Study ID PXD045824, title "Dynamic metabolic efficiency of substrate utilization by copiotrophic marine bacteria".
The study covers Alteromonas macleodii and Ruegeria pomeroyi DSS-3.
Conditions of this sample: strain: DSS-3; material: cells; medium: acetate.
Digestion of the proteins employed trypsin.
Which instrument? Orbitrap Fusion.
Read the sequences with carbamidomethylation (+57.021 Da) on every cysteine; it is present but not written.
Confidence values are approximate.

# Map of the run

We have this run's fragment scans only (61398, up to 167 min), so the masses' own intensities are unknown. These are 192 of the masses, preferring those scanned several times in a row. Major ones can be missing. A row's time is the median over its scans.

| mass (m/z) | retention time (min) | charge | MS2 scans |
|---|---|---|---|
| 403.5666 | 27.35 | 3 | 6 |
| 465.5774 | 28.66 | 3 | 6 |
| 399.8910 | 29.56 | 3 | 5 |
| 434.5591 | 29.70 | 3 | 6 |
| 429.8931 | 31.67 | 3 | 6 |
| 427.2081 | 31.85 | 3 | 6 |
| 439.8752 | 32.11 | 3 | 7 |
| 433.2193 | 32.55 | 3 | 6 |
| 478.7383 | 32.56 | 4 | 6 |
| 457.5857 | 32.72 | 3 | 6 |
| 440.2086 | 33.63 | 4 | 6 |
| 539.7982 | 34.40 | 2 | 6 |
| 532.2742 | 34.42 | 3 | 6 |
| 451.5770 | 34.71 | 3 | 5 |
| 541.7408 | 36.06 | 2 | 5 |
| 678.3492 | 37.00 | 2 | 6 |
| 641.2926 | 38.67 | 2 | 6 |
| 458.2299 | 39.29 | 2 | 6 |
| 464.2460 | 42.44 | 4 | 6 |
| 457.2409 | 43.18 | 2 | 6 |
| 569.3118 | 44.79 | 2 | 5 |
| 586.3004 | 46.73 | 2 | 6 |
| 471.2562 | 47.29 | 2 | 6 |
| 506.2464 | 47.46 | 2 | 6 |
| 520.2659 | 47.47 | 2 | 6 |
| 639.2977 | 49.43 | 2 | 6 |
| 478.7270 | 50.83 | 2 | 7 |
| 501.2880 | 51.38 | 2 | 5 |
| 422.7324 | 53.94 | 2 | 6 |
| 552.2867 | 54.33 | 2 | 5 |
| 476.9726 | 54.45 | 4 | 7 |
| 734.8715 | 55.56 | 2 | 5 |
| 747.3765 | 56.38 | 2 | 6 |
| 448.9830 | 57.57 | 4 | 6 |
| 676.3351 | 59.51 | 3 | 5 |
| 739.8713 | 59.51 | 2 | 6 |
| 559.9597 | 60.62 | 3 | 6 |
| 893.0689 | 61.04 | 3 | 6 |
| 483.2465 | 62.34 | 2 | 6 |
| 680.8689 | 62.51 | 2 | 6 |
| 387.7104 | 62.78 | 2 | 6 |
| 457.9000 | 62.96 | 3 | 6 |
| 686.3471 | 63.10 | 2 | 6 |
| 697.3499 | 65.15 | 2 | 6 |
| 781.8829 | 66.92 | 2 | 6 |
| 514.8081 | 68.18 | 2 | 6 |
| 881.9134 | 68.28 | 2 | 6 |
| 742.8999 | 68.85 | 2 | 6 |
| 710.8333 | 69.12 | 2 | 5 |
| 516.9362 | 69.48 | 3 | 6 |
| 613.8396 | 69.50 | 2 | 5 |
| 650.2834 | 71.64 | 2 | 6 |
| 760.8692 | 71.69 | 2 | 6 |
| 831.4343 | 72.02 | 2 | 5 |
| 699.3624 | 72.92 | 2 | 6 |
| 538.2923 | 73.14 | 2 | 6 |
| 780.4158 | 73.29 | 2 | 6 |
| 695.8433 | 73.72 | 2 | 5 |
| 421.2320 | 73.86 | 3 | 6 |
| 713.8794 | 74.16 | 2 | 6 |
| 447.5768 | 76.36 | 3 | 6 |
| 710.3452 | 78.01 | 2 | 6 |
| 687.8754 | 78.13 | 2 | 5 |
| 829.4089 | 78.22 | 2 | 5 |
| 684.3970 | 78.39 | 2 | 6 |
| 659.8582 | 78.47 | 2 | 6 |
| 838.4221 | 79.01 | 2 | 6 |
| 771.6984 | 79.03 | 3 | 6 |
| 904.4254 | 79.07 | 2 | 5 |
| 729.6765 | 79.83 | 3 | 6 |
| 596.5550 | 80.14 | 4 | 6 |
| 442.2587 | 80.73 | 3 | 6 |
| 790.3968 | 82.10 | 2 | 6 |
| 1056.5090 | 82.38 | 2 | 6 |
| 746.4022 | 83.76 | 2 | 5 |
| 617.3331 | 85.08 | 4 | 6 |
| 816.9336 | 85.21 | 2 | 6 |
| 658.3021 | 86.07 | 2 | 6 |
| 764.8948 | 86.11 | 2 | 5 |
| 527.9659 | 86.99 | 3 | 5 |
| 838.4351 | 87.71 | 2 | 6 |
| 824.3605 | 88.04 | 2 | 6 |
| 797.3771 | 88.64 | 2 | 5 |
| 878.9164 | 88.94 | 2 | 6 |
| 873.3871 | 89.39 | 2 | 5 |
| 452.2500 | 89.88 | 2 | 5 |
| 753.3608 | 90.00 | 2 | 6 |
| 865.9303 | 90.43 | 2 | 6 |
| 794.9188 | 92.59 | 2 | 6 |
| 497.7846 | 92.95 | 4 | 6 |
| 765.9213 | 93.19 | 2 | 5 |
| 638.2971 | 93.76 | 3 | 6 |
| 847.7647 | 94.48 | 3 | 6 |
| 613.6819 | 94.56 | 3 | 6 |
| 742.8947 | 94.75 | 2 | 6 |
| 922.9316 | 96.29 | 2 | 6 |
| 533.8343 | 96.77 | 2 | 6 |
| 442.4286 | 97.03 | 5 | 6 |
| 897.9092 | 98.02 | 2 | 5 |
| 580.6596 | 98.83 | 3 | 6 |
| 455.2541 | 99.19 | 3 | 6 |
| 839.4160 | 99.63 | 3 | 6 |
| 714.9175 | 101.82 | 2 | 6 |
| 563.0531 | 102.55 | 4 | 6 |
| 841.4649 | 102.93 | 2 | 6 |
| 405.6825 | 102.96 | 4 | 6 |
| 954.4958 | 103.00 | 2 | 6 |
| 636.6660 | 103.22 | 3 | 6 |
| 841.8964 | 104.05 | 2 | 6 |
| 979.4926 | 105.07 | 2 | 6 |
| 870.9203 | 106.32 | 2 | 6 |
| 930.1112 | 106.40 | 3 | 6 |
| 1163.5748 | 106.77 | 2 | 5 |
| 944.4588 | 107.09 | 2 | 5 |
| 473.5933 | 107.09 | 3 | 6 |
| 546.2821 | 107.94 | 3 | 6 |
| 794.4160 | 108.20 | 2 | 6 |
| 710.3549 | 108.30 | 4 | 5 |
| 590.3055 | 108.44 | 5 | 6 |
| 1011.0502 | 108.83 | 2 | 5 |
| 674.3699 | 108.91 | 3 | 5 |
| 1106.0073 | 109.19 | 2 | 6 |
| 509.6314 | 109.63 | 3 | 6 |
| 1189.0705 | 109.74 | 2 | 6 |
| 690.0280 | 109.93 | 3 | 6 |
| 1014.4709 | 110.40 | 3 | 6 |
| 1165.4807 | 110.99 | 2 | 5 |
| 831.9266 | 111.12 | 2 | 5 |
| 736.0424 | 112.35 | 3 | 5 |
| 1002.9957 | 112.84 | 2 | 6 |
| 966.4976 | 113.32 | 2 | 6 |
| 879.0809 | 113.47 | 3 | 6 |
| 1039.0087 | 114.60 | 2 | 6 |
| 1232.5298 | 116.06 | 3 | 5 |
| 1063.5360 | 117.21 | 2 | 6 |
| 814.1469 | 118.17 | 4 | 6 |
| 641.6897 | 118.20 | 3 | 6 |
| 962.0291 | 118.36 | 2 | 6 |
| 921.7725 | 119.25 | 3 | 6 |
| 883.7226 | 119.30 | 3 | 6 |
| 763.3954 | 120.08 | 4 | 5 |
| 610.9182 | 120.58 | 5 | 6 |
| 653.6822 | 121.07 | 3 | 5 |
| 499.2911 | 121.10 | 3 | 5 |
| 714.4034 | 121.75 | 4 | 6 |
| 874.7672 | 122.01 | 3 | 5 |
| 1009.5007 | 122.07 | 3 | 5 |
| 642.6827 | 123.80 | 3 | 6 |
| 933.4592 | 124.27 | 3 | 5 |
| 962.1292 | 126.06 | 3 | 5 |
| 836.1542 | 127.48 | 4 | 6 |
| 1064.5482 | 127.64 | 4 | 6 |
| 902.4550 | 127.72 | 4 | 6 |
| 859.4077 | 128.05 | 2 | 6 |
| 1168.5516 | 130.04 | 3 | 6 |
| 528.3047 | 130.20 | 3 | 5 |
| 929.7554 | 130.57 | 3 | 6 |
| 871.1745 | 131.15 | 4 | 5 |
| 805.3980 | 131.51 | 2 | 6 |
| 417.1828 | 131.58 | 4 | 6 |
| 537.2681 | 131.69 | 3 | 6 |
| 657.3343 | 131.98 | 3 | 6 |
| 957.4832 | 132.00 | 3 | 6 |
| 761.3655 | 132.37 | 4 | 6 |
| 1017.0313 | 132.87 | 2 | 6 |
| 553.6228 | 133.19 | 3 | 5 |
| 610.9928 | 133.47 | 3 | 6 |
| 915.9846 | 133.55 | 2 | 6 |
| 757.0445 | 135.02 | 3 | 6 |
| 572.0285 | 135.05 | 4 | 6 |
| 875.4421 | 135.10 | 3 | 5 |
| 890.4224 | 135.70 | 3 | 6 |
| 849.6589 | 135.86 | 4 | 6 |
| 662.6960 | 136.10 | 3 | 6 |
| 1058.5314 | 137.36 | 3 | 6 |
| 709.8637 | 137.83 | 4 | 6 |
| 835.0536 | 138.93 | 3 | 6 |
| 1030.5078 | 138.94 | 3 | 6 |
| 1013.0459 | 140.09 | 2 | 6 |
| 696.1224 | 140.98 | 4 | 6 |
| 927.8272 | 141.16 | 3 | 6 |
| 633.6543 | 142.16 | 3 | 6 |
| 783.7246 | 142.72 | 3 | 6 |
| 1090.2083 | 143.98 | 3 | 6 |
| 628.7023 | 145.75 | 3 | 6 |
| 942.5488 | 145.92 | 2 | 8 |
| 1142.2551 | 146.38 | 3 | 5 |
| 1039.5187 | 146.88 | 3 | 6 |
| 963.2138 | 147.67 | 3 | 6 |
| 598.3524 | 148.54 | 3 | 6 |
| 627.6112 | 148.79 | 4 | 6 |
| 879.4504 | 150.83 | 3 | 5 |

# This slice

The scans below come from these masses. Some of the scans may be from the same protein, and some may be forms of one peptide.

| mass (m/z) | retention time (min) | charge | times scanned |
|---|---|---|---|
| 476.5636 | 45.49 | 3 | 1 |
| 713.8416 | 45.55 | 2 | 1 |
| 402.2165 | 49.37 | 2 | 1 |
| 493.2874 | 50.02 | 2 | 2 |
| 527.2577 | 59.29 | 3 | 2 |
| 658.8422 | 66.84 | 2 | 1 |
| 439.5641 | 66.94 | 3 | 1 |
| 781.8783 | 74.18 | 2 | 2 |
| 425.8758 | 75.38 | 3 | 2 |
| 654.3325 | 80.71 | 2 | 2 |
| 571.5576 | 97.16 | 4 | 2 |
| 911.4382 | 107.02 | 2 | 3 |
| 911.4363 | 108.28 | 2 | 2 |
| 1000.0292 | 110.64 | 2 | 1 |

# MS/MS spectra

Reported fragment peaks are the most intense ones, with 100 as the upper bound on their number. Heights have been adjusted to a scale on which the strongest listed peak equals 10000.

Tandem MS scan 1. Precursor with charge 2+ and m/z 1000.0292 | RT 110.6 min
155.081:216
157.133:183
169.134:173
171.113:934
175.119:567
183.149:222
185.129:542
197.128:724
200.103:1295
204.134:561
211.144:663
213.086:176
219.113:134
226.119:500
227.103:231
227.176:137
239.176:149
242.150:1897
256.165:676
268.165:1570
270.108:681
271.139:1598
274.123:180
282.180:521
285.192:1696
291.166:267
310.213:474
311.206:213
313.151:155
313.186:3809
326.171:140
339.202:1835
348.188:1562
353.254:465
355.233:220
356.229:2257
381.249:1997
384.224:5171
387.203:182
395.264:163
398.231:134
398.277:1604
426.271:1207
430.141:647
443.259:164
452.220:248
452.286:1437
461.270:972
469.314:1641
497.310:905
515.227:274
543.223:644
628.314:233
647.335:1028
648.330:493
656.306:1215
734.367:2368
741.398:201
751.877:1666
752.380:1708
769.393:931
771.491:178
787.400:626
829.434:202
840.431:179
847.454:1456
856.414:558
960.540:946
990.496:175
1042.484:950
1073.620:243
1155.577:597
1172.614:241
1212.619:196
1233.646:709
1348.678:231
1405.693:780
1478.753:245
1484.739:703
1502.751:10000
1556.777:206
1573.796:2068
Match: LGAALAPGDCLLLSGEIGSGK
Match probability: 0.99
From: tRNA threonylcarbamoyladenosine biosynthesis protein TsaE (SPO3869, Q5LLQ3)
Identified fragments: internal PG (155.081), internal AL-CO (157.133), b(2) (171.113), internal AL (185.129), internal GAA (200.103), y(2) (204.134), internal APG (226.119), internal LL (227.176), b(3) (242.150), internal AAL (256.165), internal PGD (270.108), internal CL (274.123), internal LAP (282.180), a(4) (285.192), y(3) (291.166), b(4) (313.186), internal LAPG (339.202), y(4) (348.188), internal CLL (387.203), a(5) (398.277), b(5) (426.271), internal PGDC (430.141), y(5)-H2O (443.259), y(5) (461.270), a(6) (469.314), b(6) (497.310), internal PGDCL (543.223), y(7) (647.335), internal PGDCLL (656.306), y(8) (734.367), y(15)++ (751.877), y(15)++ M+1 (752.380), y(16)++ (787.400), y(9)-H2O (829.434), y(9) (847.454), y(10) (960.540), y(11) (1073.620), y(12) (1233.646), y(13) (1348.678), y(14) (1405.693), y(15)-H2O (1484.739), y(15) (1502.751), y(16) (1573.796)

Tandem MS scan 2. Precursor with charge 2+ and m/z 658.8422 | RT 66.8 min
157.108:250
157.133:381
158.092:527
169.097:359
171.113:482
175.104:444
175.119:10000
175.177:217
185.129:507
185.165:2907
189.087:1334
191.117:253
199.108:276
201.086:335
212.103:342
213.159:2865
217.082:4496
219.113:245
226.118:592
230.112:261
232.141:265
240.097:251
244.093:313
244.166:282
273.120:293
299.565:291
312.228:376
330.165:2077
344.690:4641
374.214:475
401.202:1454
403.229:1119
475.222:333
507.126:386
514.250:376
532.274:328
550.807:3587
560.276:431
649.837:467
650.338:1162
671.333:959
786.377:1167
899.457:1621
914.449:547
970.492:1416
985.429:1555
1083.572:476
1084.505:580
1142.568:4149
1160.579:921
Match: SELAIDREIDR
Match probability: 0.99
From: Glutamate/glutamine/aspartate/asparagine ABC transporter, ATP-binding protein (SPO0522, Q5LW21)
Identified fragments: y(1)-H2O (157.108), internal LA-CO (157.133), y(1)-NH3 (158.092), y(1) (175.119), internal LA (185.129), a(2) (189.087), b(2) (217.082), y(2)-NH3 (273.120), b(3) (330.165), y(5)++ (344.690), b(4) (401.202), y(3) (403.229), y(4) (532.274), y(9)++ (550.807), precursor-H2O++ (649.837), y(6)-NH3 (786.377), y(7)-NH3 (899.457), b(8) (914.449), y(8)-NH3 (970.492), y(9)-NH3 (1083.572), b(10) (1142.568)

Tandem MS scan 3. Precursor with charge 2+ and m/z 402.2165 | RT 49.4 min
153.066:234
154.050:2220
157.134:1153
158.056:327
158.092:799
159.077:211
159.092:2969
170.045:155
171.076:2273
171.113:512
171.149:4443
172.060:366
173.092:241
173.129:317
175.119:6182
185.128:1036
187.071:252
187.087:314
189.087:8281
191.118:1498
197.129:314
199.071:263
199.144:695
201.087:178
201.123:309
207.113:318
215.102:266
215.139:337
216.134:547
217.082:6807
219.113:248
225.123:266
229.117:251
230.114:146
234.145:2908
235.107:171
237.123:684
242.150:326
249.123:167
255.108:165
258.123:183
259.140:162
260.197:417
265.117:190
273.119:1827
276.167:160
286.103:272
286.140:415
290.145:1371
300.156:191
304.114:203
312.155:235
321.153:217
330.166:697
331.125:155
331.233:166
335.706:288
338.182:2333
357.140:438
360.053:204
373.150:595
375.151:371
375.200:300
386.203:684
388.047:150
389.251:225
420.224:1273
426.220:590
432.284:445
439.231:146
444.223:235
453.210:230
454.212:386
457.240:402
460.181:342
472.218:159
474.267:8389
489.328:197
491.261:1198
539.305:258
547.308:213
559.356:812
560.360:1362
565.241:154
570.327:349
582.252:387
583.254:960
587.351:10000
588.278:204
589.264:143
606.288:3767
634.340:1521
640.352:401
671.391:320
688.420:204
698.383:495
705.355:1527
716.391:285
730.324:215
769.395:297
Relative to scan 2, the neutral mass is about 513.25 Da lighter. The peaks in common include scan 2's b(2), b(3) and y(1).
Match: SELAIDR
Match probability: 0.70
Other possibilities: SELALDR, 0.20
The I/L forms fit the peaks equally well.
From: Glutamate/glutamine/aspartate/asparagine ABC transporter, ATP-binding protein (SPO0522, Q5LW21)
Identified fragments for the leading candidate: internal LA-CO (157.134), y(1)-NH3 (158.092), y(1) (175.119), internal LA (185.128), a(2) (189.087), b(2)-H2O (199.071), internal ID-CO (201.123), b(2) (217.082), internal ID (229.117), y(2)-NH3 (273.119), y(2) (290.145), internal AID (300.156), b(3)-H2O (312.155), b(3) (330.166), y(3)-NH3 (386.203), y(4)-NH3 (457.240), y(4) (474.267), y(5)-NH3 (570.327), y(5) (587.351), y(6)-H2O (698.383), y(6) (716.391)
Further peaks fit a co-eluting peptide: VVDAWSK [z=2] - b(2) (199.144), y(2) (234.145), y(3) (420.224), y(4) (491.261), y(5) (606.288), y(6) (705.355)

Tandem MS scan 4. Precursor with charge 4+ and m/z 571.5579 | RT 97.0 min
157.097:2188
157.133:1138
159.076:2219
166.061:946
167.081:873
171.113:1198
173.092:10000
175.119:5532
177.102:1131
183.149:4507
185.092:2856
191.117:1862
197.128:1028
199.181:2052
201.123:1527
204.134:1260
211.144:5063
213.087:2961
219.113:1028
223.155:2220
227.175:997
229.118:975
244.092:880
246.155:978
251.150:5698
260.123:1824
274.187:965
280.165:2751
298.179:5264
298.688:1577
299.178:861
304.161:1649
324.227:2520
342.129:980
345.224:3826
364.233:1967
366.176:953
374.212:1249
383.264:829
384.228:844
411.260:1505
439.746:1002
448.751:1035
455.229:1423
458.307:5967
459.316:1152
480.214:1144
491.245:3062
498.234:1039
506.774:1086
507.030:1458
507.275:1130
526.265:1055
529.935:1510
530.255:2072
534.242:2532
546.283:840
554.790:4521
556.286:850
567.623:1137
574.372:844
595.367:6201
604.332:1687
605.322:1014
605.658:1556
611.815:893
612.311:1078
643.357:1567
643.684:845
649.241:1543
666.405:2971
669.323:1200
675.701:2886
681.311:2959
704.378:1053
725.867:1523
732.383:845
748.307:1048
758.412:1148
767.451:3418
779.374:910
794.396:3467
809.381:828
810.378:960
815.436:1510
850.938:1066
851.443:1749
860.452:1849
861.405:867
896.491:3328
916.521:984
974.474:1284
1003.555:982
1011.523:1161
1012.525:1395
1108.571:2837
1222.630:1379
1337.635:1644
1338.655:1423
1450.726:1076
Match: TASPLILHLDNPDETAHLAVR
Match probability: 0.99
From: tRNA threonylcarbamoyladenosine biosynthesis protein TsaE (SPO3869, Q5LLQ3)
Identified fragments: b(2) (173.092), y(1) (175.119), b(3) (260.123), y(2) (274.187), internal PLI (324.227), internal PDE (342.129), y(3) (345.224), internal ILH (364.233), internal HLD (366.176), y(7)++ (384.228), internal SPLI (411.260), y(8)-H2O++ (439.746), y(8)++ (448.751), y(4) (458.307), y(18)++++ (506.774), y(18)++++ M+1 (507.030), y(14)+++ (529.935), y(10)++ (554.790), y(15)+++ (567.623), internal PLILH (574.372), y(5) (595.367), y(16)+++ (605.322), y(16)+++ M+1 (605.658), y(11)++ (611.815), y(11)++ M+1 (612.311), y(6) (666.405), y(12)++ (669.323), y(19)+++ (704.378), y(13)++ (725.867), y(7) (767.451), y(14)++ (794.396), y(15)++ (850.938), y(15)++ M+1 (851.443), y(8) (896.491), y(9) (1011.523), y(9) M+1 (1012.525), y(10) (1108.571), y(12) (1337.635), y(13) (1450.726)

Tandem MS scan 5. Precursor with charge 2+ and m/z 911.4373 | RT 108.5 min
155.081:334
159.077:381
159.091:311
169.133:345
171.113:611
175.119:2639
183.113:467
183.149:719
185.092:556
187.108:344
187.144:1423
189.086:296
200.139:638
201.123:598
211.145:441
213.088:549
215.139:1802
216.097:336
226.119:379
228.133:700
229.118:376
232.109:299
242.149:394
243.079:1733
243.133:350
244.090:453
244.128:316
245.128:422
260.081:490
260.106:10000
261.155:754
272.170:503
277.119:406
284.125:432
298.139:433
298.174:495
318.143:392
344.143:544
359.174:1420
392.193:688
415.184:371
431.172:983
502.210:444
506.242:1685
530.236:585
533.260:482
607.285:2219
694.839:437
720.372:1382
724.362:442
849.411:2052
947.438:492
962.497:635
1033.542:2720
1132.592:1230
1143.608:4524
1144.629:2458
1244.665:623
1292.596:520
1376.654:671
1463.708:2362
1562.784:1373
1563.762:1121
Match: MQVSDEVAIEITNMNK
Match probability: 0.99
From: Glutamate/glutamine/aspartate/asparagine ABC transporter, ATP-binding protein (SPO0522, Q5LW21)
Identified fragments: internal VA (171.113), internal VS (187.108), internal IT-CO (187.144), internal QV-CO (200.139), internal EV-CO (201.123), internal IT (215.139), internal TN (216.097), internal QV (228.133), internal EV (229.118), a(2) (232.109), b(2)-NH3 (243.079), internal IE (243.133), y(2)-NH3 (244.128), b(2) (260.106), y(2) (261.155), internal DEV (344.143), b(3) (359.174), y(3) (392.193), internal DEVA (415.184), y(4) (506.242), y(5) (607.285), y(6) (720.372), y(7) (849.411), y(8) (962.497), y(9) (1033.542), y(10) (1132.592), y(12) (1376.654), y(13) (1463.708), y(14) (1562.784)

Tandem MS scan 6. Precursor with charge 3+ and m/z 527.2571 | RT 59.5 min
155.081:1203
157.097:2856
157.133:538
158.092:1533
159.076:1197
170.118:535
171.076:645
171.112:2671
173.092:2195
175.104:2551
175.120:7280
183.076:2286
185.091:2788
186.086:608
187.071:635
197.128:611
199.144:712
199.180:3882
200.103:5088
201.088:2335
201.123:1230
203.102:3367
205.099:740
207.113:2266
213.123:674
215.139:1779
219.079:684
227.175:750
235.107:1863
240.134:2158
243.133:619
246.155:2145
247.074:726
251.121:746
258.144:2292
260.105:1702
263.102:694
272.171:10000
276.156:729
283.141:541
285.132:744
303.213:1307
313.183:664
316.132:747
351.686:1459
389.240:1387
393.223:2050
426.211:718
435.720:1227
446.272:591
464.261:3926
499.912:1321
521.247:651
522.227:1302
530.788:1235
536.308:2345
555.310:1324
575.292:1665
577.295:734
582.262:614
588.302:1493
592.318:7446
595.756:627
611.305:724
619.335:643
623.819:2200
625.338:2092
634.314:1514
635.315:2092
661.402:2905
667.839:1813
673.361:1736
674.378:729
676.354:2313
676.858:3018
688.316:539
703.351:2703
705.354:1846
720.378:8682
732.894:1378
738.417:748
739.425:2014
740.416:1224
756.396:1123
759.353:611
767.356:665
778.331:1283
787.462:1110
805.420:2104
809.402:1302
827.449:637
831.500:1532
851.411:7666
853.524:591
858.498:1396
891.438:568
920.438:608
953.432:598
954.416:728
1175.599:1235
Match: KEAEETAM[Oxidation]HFLEK with an M+1 precursor
Match probability: 0.60
From: Glutamate/glutamine/aspartate/asparagine ABC transporter, ATP-binding protein (SPO0522, Q5LW21), if the peptide is right
Identified fragments: b(2)-H2O (240.134), b(2) (258.144), y(2) (276.156), b(5)-H2O++ (285.132), y(3) (389.240), precursor-NH3+++ (521.247), b(9)++ (522.227), y(4) (536.308), b(10)++ (595.756), y(5) (673.361), b(6) (688.316), b(7) (759.353), y(7) (891.438)

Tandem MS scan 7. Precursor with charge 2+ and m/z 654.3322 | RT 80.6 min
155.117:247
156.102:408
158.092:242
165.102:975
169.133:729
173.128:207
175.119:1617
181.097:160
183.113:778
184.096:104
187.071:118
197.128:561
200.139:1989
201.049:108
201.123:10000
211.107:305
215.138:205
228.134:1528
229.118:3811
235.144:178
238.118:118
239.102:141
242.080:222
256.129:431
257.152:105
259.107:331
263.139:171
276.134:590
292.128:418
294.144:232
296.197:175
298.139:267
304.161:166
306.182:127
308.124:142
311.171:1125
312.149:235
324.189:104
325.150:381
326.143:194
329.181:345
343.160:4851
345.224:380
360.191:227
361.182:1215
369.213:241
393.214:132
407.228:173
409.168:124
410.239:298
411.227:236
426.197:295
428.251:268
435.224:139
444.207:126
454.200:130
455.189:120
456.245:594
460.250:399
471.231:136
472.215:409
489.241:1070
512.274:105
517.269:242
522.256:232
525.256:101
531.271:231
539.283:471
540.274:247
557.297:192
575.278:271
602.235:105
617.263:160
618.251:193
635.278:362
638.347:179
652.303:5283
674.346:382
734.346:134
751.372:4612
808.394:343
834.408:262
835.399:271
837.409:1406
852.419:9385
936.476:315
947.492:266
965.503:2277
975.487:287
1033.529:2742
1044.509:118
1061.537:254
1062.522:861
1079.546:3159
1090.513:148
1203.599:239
Match: DINLTVYQGER
Match probability: 0.99
From: Glutamate/glutamine/aspartate/asparagine ABC transporter, ATP-binding protein (SPO0522, Q5LW21)
Identified fragments: y(1)-NH3 (158.092), y(1) (175.119), internal GE (187.071), internal LT-H2O (197.128), internal IN-CO (200.139), a(2) (201.123), b(2)-H2O (211.107), internal LT (215.138), internal IN (228.134), b(2) (229.118), internal VY-CO (235.144), internal VY (263.139), internal YQ (292.128), y(2) (304.161), internal NLT-H2O (311.171), b(3)-H2O (325.150), internal NLT (329.181), b(3) (343.160), y(3) (361.182), a(4) (428.251), b(4) (456.245), y(4)-H2O (471.231), y(4)-NH3 (472.215), y(4) (489.241), y(9)-H2O++ (531.271), b(5)-H2O (539.283), y(9)++ (540.274), b(5) (557.297), y(5)-NH3 (635.278), b(6)-H2O (638.347), y(5) (652.303), y(6)-NH3 (734.346), y(6) (751.372), y(7)-H2O (834.408), y(7)-NH3 (835.399), y(7) (852.419), y(8) (965.503), y(9)-H2O (1061.537), y(9)-NH3 (1062.522), y(9) (1079.546)
Further peaks fit a co-eluting peptide: FQPVYVDDVAR [z=2] - b(2) (276.134), y(3) (345.224), y(4) (460.250), y(5) (575.278), y(6) (674.346), y(7) (837.409), y(8) (936.476), y(9) (1033.529)

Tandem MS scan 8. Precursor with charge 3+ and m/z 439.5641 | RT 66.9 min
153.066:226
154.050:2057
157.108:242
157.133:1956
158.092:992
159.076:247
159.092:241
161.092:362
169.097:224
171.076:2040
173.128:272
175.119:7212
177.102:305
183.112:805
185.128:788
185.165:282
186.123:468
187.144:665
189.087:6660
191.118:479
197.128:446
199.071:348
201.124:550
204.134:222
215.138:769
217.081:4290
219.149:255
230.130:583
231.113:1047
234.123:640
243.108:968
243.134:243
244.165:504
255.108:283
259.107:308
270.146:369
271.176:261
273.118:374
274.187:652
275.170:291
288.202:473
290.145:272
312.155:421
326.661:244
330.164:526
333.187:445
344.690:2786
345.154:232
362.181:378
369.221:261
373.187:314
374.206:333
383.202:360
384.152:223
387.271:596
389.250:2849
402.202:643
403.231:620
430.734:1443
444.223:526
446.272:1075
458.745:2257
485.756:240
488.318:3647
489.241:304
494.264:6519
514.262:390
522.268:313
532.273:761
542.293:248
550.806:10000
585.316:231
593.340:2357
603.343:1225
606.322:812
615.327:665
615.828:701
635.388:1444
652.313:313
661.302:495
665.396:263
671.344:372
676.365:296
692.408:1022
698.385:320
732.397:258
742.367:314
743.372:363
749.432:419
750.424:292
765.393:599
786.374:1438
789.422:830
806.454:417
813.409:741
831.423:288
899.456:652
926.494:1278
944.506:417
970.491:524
The same neutral mass as scan 2, in a different charge state and at about the same time. The peaks in common include that scan's b(2), b(3), y(1), y(3), y(4), y(5)++ and y(9)++.
Match: SELAIDREIDR
Match probability: 0.99
From: Glutamate/glutamine/aspartate/asparagine ABC transporter, ATP-binding protein (SPO0522, Q5LW21)
Identified fragments: y(1)-H2O (157.108), internal LA-CO (157.133), y(1)-NH3 (158.092), y(1) (175.119), internal LA (185.128), a(2) (189.087), b(2)-H2O (199.071), internal EL-CO (215.138), b(2) (217.081), internal EL (243.134), y(2)-NH3 (273.118), y(2) (290.145), b(3)-H2O (312.155), b(3) (330.164), y(5)++ (344.690), y(6)++ (402.202), y(3) (403.231), y(7)++ (458.745), y(8)-NH3++ (485.756), y(8)++ (494.264), y(4)-H2O (514.262), y(4) (532.273), y(9)-NH3++ (542.293), y(9)++ (550.806), y(10)-H2O++ (606.322), y(10)++ (615.327), y(10)++ M+1 (615.828), y(5)-NH3 (671.344), y(6)-NH3 (786.374), y(7)-NH3 (899.456), y(8)-NH3 (970.491)
Further peaks fit a co-eluting peptide: AGNFVTLR [z=2] - b(3) (243.108), y(2) (288.202), y(3) (389.250), y(4) (488.318), b(5) (489.241), y(5) (635.388), y(6) (749.432), y(7) (806.454)

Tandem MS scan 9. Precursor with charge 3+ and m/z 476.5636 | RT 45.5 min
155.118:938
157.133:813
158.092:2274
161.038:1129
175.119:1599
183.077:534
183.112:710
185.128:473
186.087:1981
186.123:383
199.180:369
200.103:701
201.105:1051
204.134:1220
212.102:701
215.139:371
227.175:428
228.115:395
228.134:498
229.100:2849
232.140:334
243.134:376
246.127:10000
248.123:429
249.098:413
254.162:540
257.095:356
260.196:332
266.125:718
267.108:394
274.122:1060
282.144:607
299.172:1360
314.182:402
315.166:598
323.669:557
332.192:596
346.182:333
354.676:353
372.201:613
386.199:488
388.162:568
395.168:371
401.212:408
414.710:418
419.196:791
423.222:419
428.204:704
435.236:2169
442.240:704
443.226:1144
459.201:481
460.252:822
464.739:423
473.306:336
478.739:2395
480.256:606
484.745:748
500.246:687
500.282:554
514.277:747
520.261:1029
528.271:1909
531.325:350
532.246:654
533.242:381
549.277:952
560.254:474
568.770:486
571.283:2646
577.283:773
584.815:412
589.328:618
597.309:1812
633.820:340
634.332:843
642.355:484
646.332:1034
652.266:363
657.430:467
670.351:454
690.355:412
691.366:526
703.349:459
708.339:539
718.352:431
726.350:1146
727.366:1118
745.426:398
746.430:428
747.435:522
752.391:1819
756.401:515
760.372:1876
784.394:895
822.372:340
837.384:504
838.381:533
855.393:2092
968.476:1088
Match: CLNALEEHQQGK with an M+1 precursor
Match probability: 0.99
From: Glutamate/glutamine/aspartate/asparagine ABC transporter, ATP-binding protein (SPO0522, Q5LW21)
Identified fragments: y(2)-H2O (186.123), y(2) (204.134), a(2) (246.127), b(2) (274.122), internal LNA (299.172), y(3)-H2O (314.182), y(3)-NH3 (315.166), y(3) (332.192), y(6)-H2O++ (354.676), b(3) (388.162), internal EHQ (395.168), y(7)-H2O++ (419.196), y(7)++ (428.204), y(4)-H2O (442.240), y(4)-NH3 (443.226), b(4) (459.201), y(4) (460.252), y(8)++ (484.745), y(9)++ (520.261), y(10)-NH3++ (568.770), y(10)++ (577.283), y(5) (597.309), y(11)++ (633.820), y(6)-H2O (708.339), y(6) (726.350), y(7)-H2O (837.384), y(7)-H2O M+1 (838.381), y(7) (855.393), y(8) (968.476)

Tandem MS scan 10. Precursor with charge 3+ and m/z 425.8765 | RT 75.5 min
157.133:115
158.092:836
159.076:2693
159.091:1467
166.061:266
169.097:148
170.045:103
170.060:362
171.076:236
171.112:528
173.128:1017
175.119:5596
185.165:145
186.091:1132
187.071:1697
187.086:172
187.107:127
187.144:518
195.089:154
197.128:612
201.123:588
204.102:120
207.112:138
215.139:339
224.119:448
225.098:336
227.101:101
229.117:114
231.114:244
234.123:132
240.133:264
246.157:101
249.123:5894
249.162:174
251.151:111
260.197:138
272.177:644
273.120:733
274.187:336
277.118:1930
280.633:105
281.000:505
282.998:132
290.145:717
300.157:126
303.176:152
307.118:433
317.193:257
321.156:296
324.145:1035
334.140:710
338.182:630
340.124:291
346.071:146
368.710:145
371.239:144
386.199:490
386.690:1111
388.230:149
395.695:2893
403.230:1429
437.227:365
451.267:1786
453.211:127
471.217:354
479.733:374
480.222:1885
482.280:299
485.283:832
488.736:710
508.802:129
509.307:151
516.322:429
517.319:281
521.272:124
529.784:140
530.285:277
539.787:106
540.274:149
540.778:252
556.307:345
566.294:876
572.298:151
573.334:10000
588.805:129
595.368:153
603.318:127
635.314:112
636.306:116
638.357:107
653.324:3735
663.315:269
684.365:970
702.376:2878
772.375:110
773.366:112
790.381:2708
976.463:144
Match: GEIWHSDLYR
Match probability: 0.99
From: tRNA threonylcarbamoyladenosine biosynthesis protein TsaE (SPO3869, Q5LLQ3)
Identified fragments: y(1)-NH3 (158.092), a(2) (159.076), imm(W) (159.091), y(1) (175.119), b(2) (187.071), internal DL-CO (201.123), internal HS (225.098), internal DL (229.117), b(3) (300.157), y(2)-NH3 (321.156), internal WH (324.145), y(2) (338.182), internal HSD (340.124), y(6)-H2O++ (386.690), y(6)++ (395.695), internal IWH (437.227), y(3) (451.267), internal HSDL (453.211), y(7)-H2O++ (479.733), y(7)-NH3++ (480.222), y(7)++ (488.736), y(4) (566.294), y(5)-H2O (635.314), y(5) (653.324), y(6)-H2O (772.375), y(6) (790.381), y(7) (976.463)
Further peaks fit a co-eluting peptide: FEGLLDR [z=2] - b(2) (277.118), y(2) (290.145), b(3) (334.140), y(3) (403.230), y(5) (573.334), y(6) (702.376)

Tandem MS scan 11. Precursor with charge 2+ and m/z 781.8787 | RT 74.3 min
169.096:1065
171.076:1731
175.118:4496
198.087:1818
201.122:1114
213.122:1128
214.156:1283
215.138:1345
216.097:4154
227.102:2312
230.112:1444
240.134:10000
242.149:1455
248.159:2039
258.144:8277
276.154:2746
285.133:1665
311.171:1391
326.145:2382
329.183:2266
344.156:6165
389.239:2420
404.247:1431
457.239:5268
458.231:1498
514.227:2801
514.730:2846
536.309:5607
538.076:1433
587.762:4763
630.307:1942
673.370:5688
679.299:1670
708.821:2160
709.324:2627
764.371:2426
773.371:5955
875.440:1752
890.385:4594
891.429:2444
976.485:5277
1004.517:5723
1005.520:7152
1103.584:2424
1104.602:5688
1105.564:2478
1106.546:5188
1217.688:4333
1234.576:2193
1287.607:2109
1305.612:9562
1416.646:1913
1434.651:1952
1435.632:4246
Match: KEAEETAMHFLEK
Match probability: 0.99
From: Glutamate/glutamine/aspartate/asparagine ABC transporter, ATP-binding protein (SPO0522, Q5LW21)
Identified fragments: b(2)-H2O (240.134), b(2) (258.144), y(2) (276.154), internal HF (285.133), b(3)-H2O (311.171), b(3) (329.183), y(3) (389.239), b(4) (458.231), b(9)++ (514.227), b(9)++ M+1 (514.730), y(4) (536.309), b(10)++ (587.762), y(5) (673.370), b(12)++ (708.821), y(12)-NH3++ (709.324), precursor-NH3++ (773.371), y(7) (875.440), b(8) (890.385), y(8) (976.485), y(10) (1234.576), b(11) (1287.607), y(11) (1305.612), b(12) (1416.646), y(12) (1434.651)
Further peaks fit a co-eluting peptide: NTQLVLQEETGVTK [z=2] - b(2) (216.097), y(2) (248.159), b(3) (344.156), y(4) (404.247), b(4) (457.239), y(9) (1004.517)

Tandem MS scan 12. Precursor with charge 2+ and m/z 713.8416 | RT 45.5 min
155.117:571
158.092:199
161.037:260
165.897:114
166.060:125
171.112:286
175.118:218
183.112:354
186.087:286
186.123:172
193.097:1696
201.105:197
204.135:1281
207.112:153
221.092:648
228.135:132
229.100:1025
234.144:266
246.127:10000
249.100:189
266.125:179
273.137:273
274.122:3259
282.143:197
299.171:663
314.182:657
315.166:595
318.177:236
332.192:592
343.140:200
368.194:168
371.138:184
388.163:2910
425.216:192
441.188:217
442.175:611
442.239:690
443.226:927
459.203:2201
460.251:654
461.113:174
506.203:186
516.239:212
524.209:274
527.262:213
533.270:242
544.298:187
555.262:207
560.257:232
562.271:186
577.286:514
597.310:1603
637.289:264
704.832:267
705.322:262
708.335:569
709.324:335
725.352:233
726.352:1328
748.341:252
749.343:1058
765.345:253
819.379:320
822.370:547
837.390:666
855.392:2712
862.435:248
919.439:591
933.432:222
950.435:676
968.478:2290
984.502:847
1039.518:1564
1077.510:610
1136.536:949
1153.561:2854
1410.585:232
Match: CLNALEEHQQGK
Match probability: 0.99
From: Glutamate/glutamine/aspartate/asparagine ABC transporter, ATP-binding protein (SPO0522, Q5LW21)
Identified fragments: internal NA-CO (158.092), internal NA (186.087), y(2)-H2O (186.123), y(2) (204.135), internal LN (228.135), a(2) (246.127), internal HQ (266.125), b(2) (274.122), internal LNA (299.171), y(3)-H2O (314.182), y(3)-NH3 (315.166), y(3) (332.192), b(3)-NH3 (371.138), b(3) (388.163), b(4)-H2O (441.188), b(4)-NH3 (442.175), y(4)-H2O (442.239), y(4)-NH3 (443.226), b(4) (459.203), y(4) (460.251), internal EEHQ (524.209), b(5)-NH3 (555.262), y(10)++ (577.286), y(5) (597.310), precursor-H2O++ (704.832), precursor-NH3++ (705.322), y(6)-NH3 (709.324), y(6) (726.352), y(7)-H2O (837.390), y(7) (855.392), y(8) (968.478), y(9) (1039.518), y(10)-NH3 (1136.536), y(10) (1153.561)
Further peaks fit a co-eluting peptide: GYEGTGLSESQNGK [z=2] - b(2) (221.092), y(3) (318.177), y(5) (533.270), y(7) (749.343), b(8) (765.345), y(11) (1077.510)

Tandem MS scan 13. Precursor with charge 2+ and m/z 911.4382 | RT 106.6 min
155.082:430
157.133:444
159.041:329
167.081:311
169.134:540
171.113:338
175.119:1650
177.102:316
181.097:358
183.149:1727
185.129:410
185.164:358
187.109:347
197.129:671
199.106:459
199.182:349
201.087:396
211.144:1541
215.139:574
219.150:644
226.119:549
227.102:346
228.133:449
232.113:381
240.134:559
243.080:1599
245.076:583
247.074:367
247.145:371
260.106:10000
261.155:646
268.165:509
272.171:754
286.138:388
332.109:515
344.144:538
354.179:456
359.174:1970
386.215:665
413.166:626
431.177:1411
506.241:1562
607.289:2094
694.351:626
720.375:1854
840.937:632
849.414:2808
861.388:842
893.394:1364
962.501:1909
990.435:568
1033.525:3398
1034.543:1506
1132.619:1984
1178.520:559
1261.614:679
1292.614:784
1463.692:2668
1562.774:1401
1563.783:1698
The same precursor as scan 5, but 2 min earlier. The peaks in common include scan 5's y(4), y(5), y(6), y(7), y(8), y(9), y(13) and y(14).
Match: MQVSDEVAIEITNMNK
Match probability: 0.99
From: Glutamate/glutamine/aspartate/asparagine ABC transporter, ATP-binding protein (SPO0522, Q5LW21)
Identified fragments: internal AI-CO (157.133), internal VA (171.113), internal AI (185.129), internal VS (187.109), internal IT-H2O (197.129), internal IT (215.139), internal QV (228.133), a(2) (232.113), b(2)-NH3 (243.080), internal DE (245.076), b(2) (260.106), y(2) (261.155), internal SDE (332.109), internal DEV (344.144), b(3) (359.174), internal VSDE (431.177), y(4) (506.241), y(5) (607.289), y(6) (720.375), y(7) (849.414), y(8) (962.501), y(9) (1033.525), y(10) (1132.619), y(13) (1463.692), y(14) (1562.774), y(14) M+1 (1563.783)

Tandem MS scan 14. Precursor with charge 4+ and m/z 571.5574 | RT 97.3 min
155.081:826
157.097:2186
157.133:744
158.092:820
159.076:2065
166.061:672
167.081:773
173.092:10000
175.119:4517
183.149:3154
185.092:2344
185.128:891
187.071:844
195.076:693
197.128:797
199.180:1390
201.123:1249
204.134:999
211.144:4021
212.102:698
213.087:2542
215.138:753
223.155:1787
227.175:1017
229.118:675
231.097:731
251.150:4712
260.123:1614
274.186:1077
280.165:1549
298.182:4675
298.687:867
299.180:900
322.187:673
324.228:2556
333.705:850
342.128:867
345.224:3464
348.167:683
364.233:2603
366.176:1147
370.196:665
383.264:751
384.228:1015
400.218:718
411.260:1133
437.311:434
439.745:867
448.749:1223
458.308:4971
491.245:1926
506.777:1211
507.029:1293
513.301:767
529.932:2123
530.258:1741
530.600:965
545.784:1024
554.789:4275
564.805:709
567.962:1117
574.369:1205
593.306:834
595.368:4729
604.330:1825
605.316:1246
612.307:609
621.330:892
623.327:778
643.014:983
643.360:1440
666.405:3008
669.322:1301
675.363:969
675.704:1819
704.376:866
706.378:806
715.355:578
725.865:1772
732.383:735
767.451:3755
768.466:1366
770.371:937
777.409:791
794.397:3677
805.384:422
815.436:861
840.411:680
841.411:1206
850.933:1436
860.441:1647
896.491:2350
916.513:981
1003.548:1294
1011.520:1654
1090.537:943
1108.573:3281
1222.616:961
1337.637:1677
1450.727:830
Same precursor as scan 4 and at about the same time. Shared peaks include scan 4's y(13), y(13)++, y(14)++, y(14)+++, y(15)++, y(16)+++, y(18)++++ and y(19)+++.
Match: TASPLILHLDNPDETAHLAVR
Match probability: 0.99
From: tRNA threonylcarbamoyladenosine biosynthesis protein TsaE (SPO3869, Q5LLQ3)
Identified fragments: b(2)-H2O (155.081), internal SP-CO (157.097), internal LA-CO (157.133), y(1)-NH3 (158.092), internal AS (159.076), internal SP-H2O (167.081), b(2) (173.092), y(1) (175.119), internal PL-CO (183.149), internal SP (185.092), internal LA (185.128), internal LI-CO (199.180), internal LD-CO (201.123), internal PL (211.144), internal NP (212.102), internal PD (213.087), internal LH-CO (223.155), internal LI (227.175), internal LD (229.118), internal ET (231.097), internal LH (251.150), b(3) (260.123), y(2) (274.186), y(5)++ (298.182), internal AHL (322.187), internal PLI (324.228), y(6)++ (333.705), internal PDE (342.128), y(3) (345.224), internal ILH (364.233), internal HLD (366.176), y(10)+++ (370.196), y(7)++ (384.228), internal SPLI (411.260), internal PLIL (437.311), y(8)-H2O++ (439.745), y(8)++ (448.749), y(4) (458.308), y(18)++++ (506.777), y(18)++++ M+1 (507.029), y(14)+++ (529.932), y(10)-H2O++ (545.784), y(10)++ (554.789), internal PLILH (574.369), y(5) (595.368), y(16)+++ (605.316), y(17)+++ (643.014), y(6) (666.405), y(12)++ (669.322), y(18)+++ (675.363), y(19)+++ (704.376), y(13)++ (725.865), y(7) (767.451), y(14)++ (794.397), y(15)++ (850.933), y(8) (896.491), y(18)-H2O++ (1003.548), y(9) (1011.520), y(10) (1108.573), y(11) (1222.616), y(12) (1337.637), y(13) (1450.727)

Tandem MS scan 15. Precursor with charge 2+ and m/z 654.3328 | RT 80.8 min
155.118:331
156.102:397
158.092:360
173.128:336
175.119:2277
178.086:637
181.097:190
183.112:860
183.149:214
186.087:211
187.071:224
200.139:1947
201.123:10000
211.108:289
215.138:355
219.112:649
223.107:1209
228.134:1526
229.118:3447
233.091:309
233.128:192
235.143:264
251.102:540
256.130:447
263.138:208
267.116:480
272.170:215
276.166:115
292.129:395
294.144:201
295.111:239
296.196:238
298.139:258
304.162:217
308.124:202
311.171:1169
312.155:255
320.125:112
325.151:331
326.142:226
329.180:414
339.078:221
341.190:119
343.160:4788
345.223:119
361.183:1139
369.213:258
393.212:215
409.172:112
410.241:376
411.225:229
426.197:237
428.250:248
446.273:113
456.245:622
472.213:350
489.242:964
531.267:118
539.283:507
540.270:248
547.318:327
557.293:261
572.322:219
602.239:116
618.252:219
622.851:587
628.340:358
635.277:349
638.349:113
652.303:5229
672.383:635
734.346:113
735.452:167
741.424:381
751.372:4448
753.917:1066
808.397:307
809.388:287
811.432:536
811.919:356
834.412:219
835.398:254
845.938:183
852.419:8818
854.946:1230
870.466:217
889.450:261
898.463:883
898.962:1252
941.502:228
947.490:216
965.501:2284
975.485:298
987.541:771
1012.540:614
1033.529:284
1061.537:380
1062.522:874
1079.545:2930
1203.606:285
Same precursor as scan 7 and at about the same time. Shared peaks include that scan's y(3), y(4), y(5), y(6), y(7), y(8), y(9) and y(9)++.
Match: DINLTVYQGER
Match probability: 0.99
From: Glutamate/glutamine/aspartate/asparagine ABC transporter, ATP-binding protein (SPO0522, Q5LW21)
Identified fragments: y(1)-NH3 (158.092), y(1) (175.119), internal QG (186.087), internal GE (187.071), internal IN-CO (200.139), a(2) (201.123), b(2)-H2O (211.108), internal LT (215.138), internal IN (228.134), b(2) (229.118), internal VY-CO (235.143), internal VY (263.138), internal YQ (292.129), y(2) (304.162), internal NLT-H2O (311.171), b(3)-H2O (325.151), internal NLT (329.180), b(3) (343.160), y(3) (361.183), a(4) (428.250), b(4) (456.245), y(4)-NH3 (472.213), y(4) (489.242), y(9)-H2O++ (531.267), b(5)-H2O (539.283), y(9)++ (540.270), b(5) (557.293), y(5)-NH3 (635.277), b(6)-H2O (638.349), y(5) (652.303), y(6)-NH3 (734.346), y(6) (751.372), y(7)-H2O (834.412), y(7)-NH3 (835.398), y(7) (852.419), b(8) (947.490), y(8) (965.501), y(9)-H2O (1061.537), y(9)-NH3 (1062.522), y(9) (1079.545)

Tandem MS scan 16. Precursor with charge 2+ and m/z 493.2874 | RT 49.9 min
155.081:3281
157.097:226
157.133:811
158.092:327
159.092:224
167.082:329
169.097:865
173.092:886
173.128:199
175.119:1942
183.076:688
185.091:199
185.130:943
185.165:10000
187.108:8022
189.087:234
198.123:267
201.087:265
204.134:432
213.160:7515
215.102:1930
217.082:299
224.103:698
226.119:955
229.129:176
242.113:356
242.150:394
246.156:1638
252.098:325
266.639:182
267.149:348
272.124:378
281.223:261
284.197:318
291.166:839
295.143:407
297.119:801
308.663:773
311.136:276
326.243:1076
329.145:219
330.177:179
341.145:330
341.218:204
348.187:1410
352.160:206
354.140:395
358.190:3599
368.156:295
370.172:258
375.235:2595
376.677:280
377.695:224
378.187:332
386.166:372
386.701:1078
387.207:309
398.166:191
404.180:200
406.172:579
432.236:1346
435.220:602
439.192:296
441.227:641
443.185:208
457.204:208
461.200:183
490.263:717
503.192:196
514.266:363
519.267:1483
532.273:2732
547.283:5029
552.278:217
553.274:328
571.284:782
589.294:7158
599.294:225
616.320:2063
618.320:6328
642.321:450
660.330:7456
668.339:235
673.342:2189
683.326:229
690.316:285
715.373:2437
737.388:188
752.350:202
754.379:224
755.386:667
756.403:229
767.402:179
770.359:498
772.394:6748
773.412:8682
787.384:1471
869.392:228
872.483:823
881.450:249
Match: IVIAGPSGSGK
Match probability: 0.99
From: Glutamate/glutamine/aspartate/asparagine ABC transporter, ATP-binding protein (SPO0522, Q5LW21)
Identified fragments: internal GP (155.081), internal PS-CO (157.097), internal IA-CO (157.133), internal PS-H2O (167.082), internal PS (185.091), internal IA (185.130), a(2) (185.165), y(2)-NH3 (187.108), y(2) (204.134), b(2) (213.160), internal GPS-H2O (224.103), internal AGP (226.119), internal GPS (242.113), internal IAG (242.150), y(6)++ (266.639), internal VIA (284.197), y(3) (291.166), b(3) (326.243), internal PSGS (329.145), y(4)-H2O (330.177), internal VIAG (341.218), y(4) (348.187), internal PSGSG (386.166), y(9)++ (387.207), y(5) (435.220), y(6)-H2O (514.266), y(6) (532.273), y(7)-H2O (571.284), y(7) (589.294), y(8)-H2O (642.321), y(8) (660.330), y(9) (773.412), y(10) (872.483)

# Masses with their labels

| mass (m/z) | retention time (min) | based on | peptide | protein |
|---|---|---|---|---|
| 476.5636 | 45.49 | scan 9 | CLNALEEHQQGK with an M+1 precursor | Glutamate/glutamine/aspartate/asparagine ABC transporter, ATP-binding protein (Q5LW21) |
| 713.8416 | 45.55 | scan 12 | CLNALEEHQQGK | Glutamate/glutamine/aspartate/asparagine ABC transporter, ATP-binding protein (Q5LW21) |
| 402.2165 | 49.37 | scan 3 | SELAIDR (I or L uncertain) | Glutamate/glutamine/aspartate/asparagine ABC transporter, ATP-binding protein (Q5LW21) |
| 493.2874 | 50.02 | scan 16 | IVIAGPSGSGK | Glutamate/glutamine/aspartate/asparagine ABC transporter, ATP-binding protein (Q5LW21) |
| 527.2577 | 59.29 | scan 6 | KEAEETAM[Oxidation]HFLEK with an M+1 precursor (uncertain) | Glutamate/glutamine/aspartate/asparagine ABC transporter, ATP-binding protein (Q5LW21), if the peptide is right |
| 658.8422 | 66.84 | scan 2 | SELAIDREIDR | Glutamate/glutamine/aspartate/asparagine ABC transporter, ATP-binding protein (Q5LW21) |
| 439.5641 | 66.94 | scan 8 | SELAIDREIDR | Glutamate/glutamine/aspartate/asparagine ABC transporter, ATP-binding protein (Q5LW21) |
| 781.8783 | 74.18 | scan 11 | KEAEETAMHFLEK | Glutamate/glutamine/aspartate/asparagine ABC transporter, ATP-binding protein (Q5LW21) |
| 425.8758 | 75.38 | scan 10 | GEIWHSDLYR | tRNA threonylcarbamoyladenosine biosynthesis protein TsaE (Q5LLQ3) |
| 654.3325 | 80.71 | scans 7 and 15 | DINLTVYQGER | Glutamate/glutamine/aspartate/asparagine ABC transporter, ATP-binding protein (Q5LW21) |
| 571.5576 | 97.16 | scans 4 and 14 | TASPLILHLDNPDETAHLAVR | tRNA threonylcarbamoyladenosine biosynthesis protein TsaE (Q5LLQ3) |
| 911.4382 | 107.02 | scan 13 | MQVSDEVAIEITNMNK | Glutamate/glutamine/aspartate/asparagine ABC transporter, ATP-binding protein (Q5LW21) |
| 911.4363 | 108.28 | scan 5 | MQVSDEVAIEITNMNK | Glutamate/glutamine/aspartate/asparagine ABC transporter, ATP-binding protein (Q5LW21) |
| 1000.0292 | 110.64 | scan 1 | LGAALAPGDCLLLSGEIGSGK | tRNA threonylcarbamoyladenosine biosynthesis protein TsaE (Q5LLQ3) |

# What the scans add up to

- Scans 1, 4, 10 and 14: 3 peptides of tRNA threonylcarbamoyladenosine biosynthesis protein TsaE (SPO3869, Q5LLQ3). These scans cover residues 2-43 and 77-86 of its 157 residues.
- Scans 2, 3, 5, 7, 8, 9, 11, 12, 13, 15 and 16: 7 peptides of Glutamate/glutamine/aspartate/asparagine ABC transporter, ATP-binding protein (SPO0522, Q5LW21). These scans cover residues 2-12, 15-30, 40-61, 67-78 and 132-144 of its 263 residues. Scan 6 may belong here too.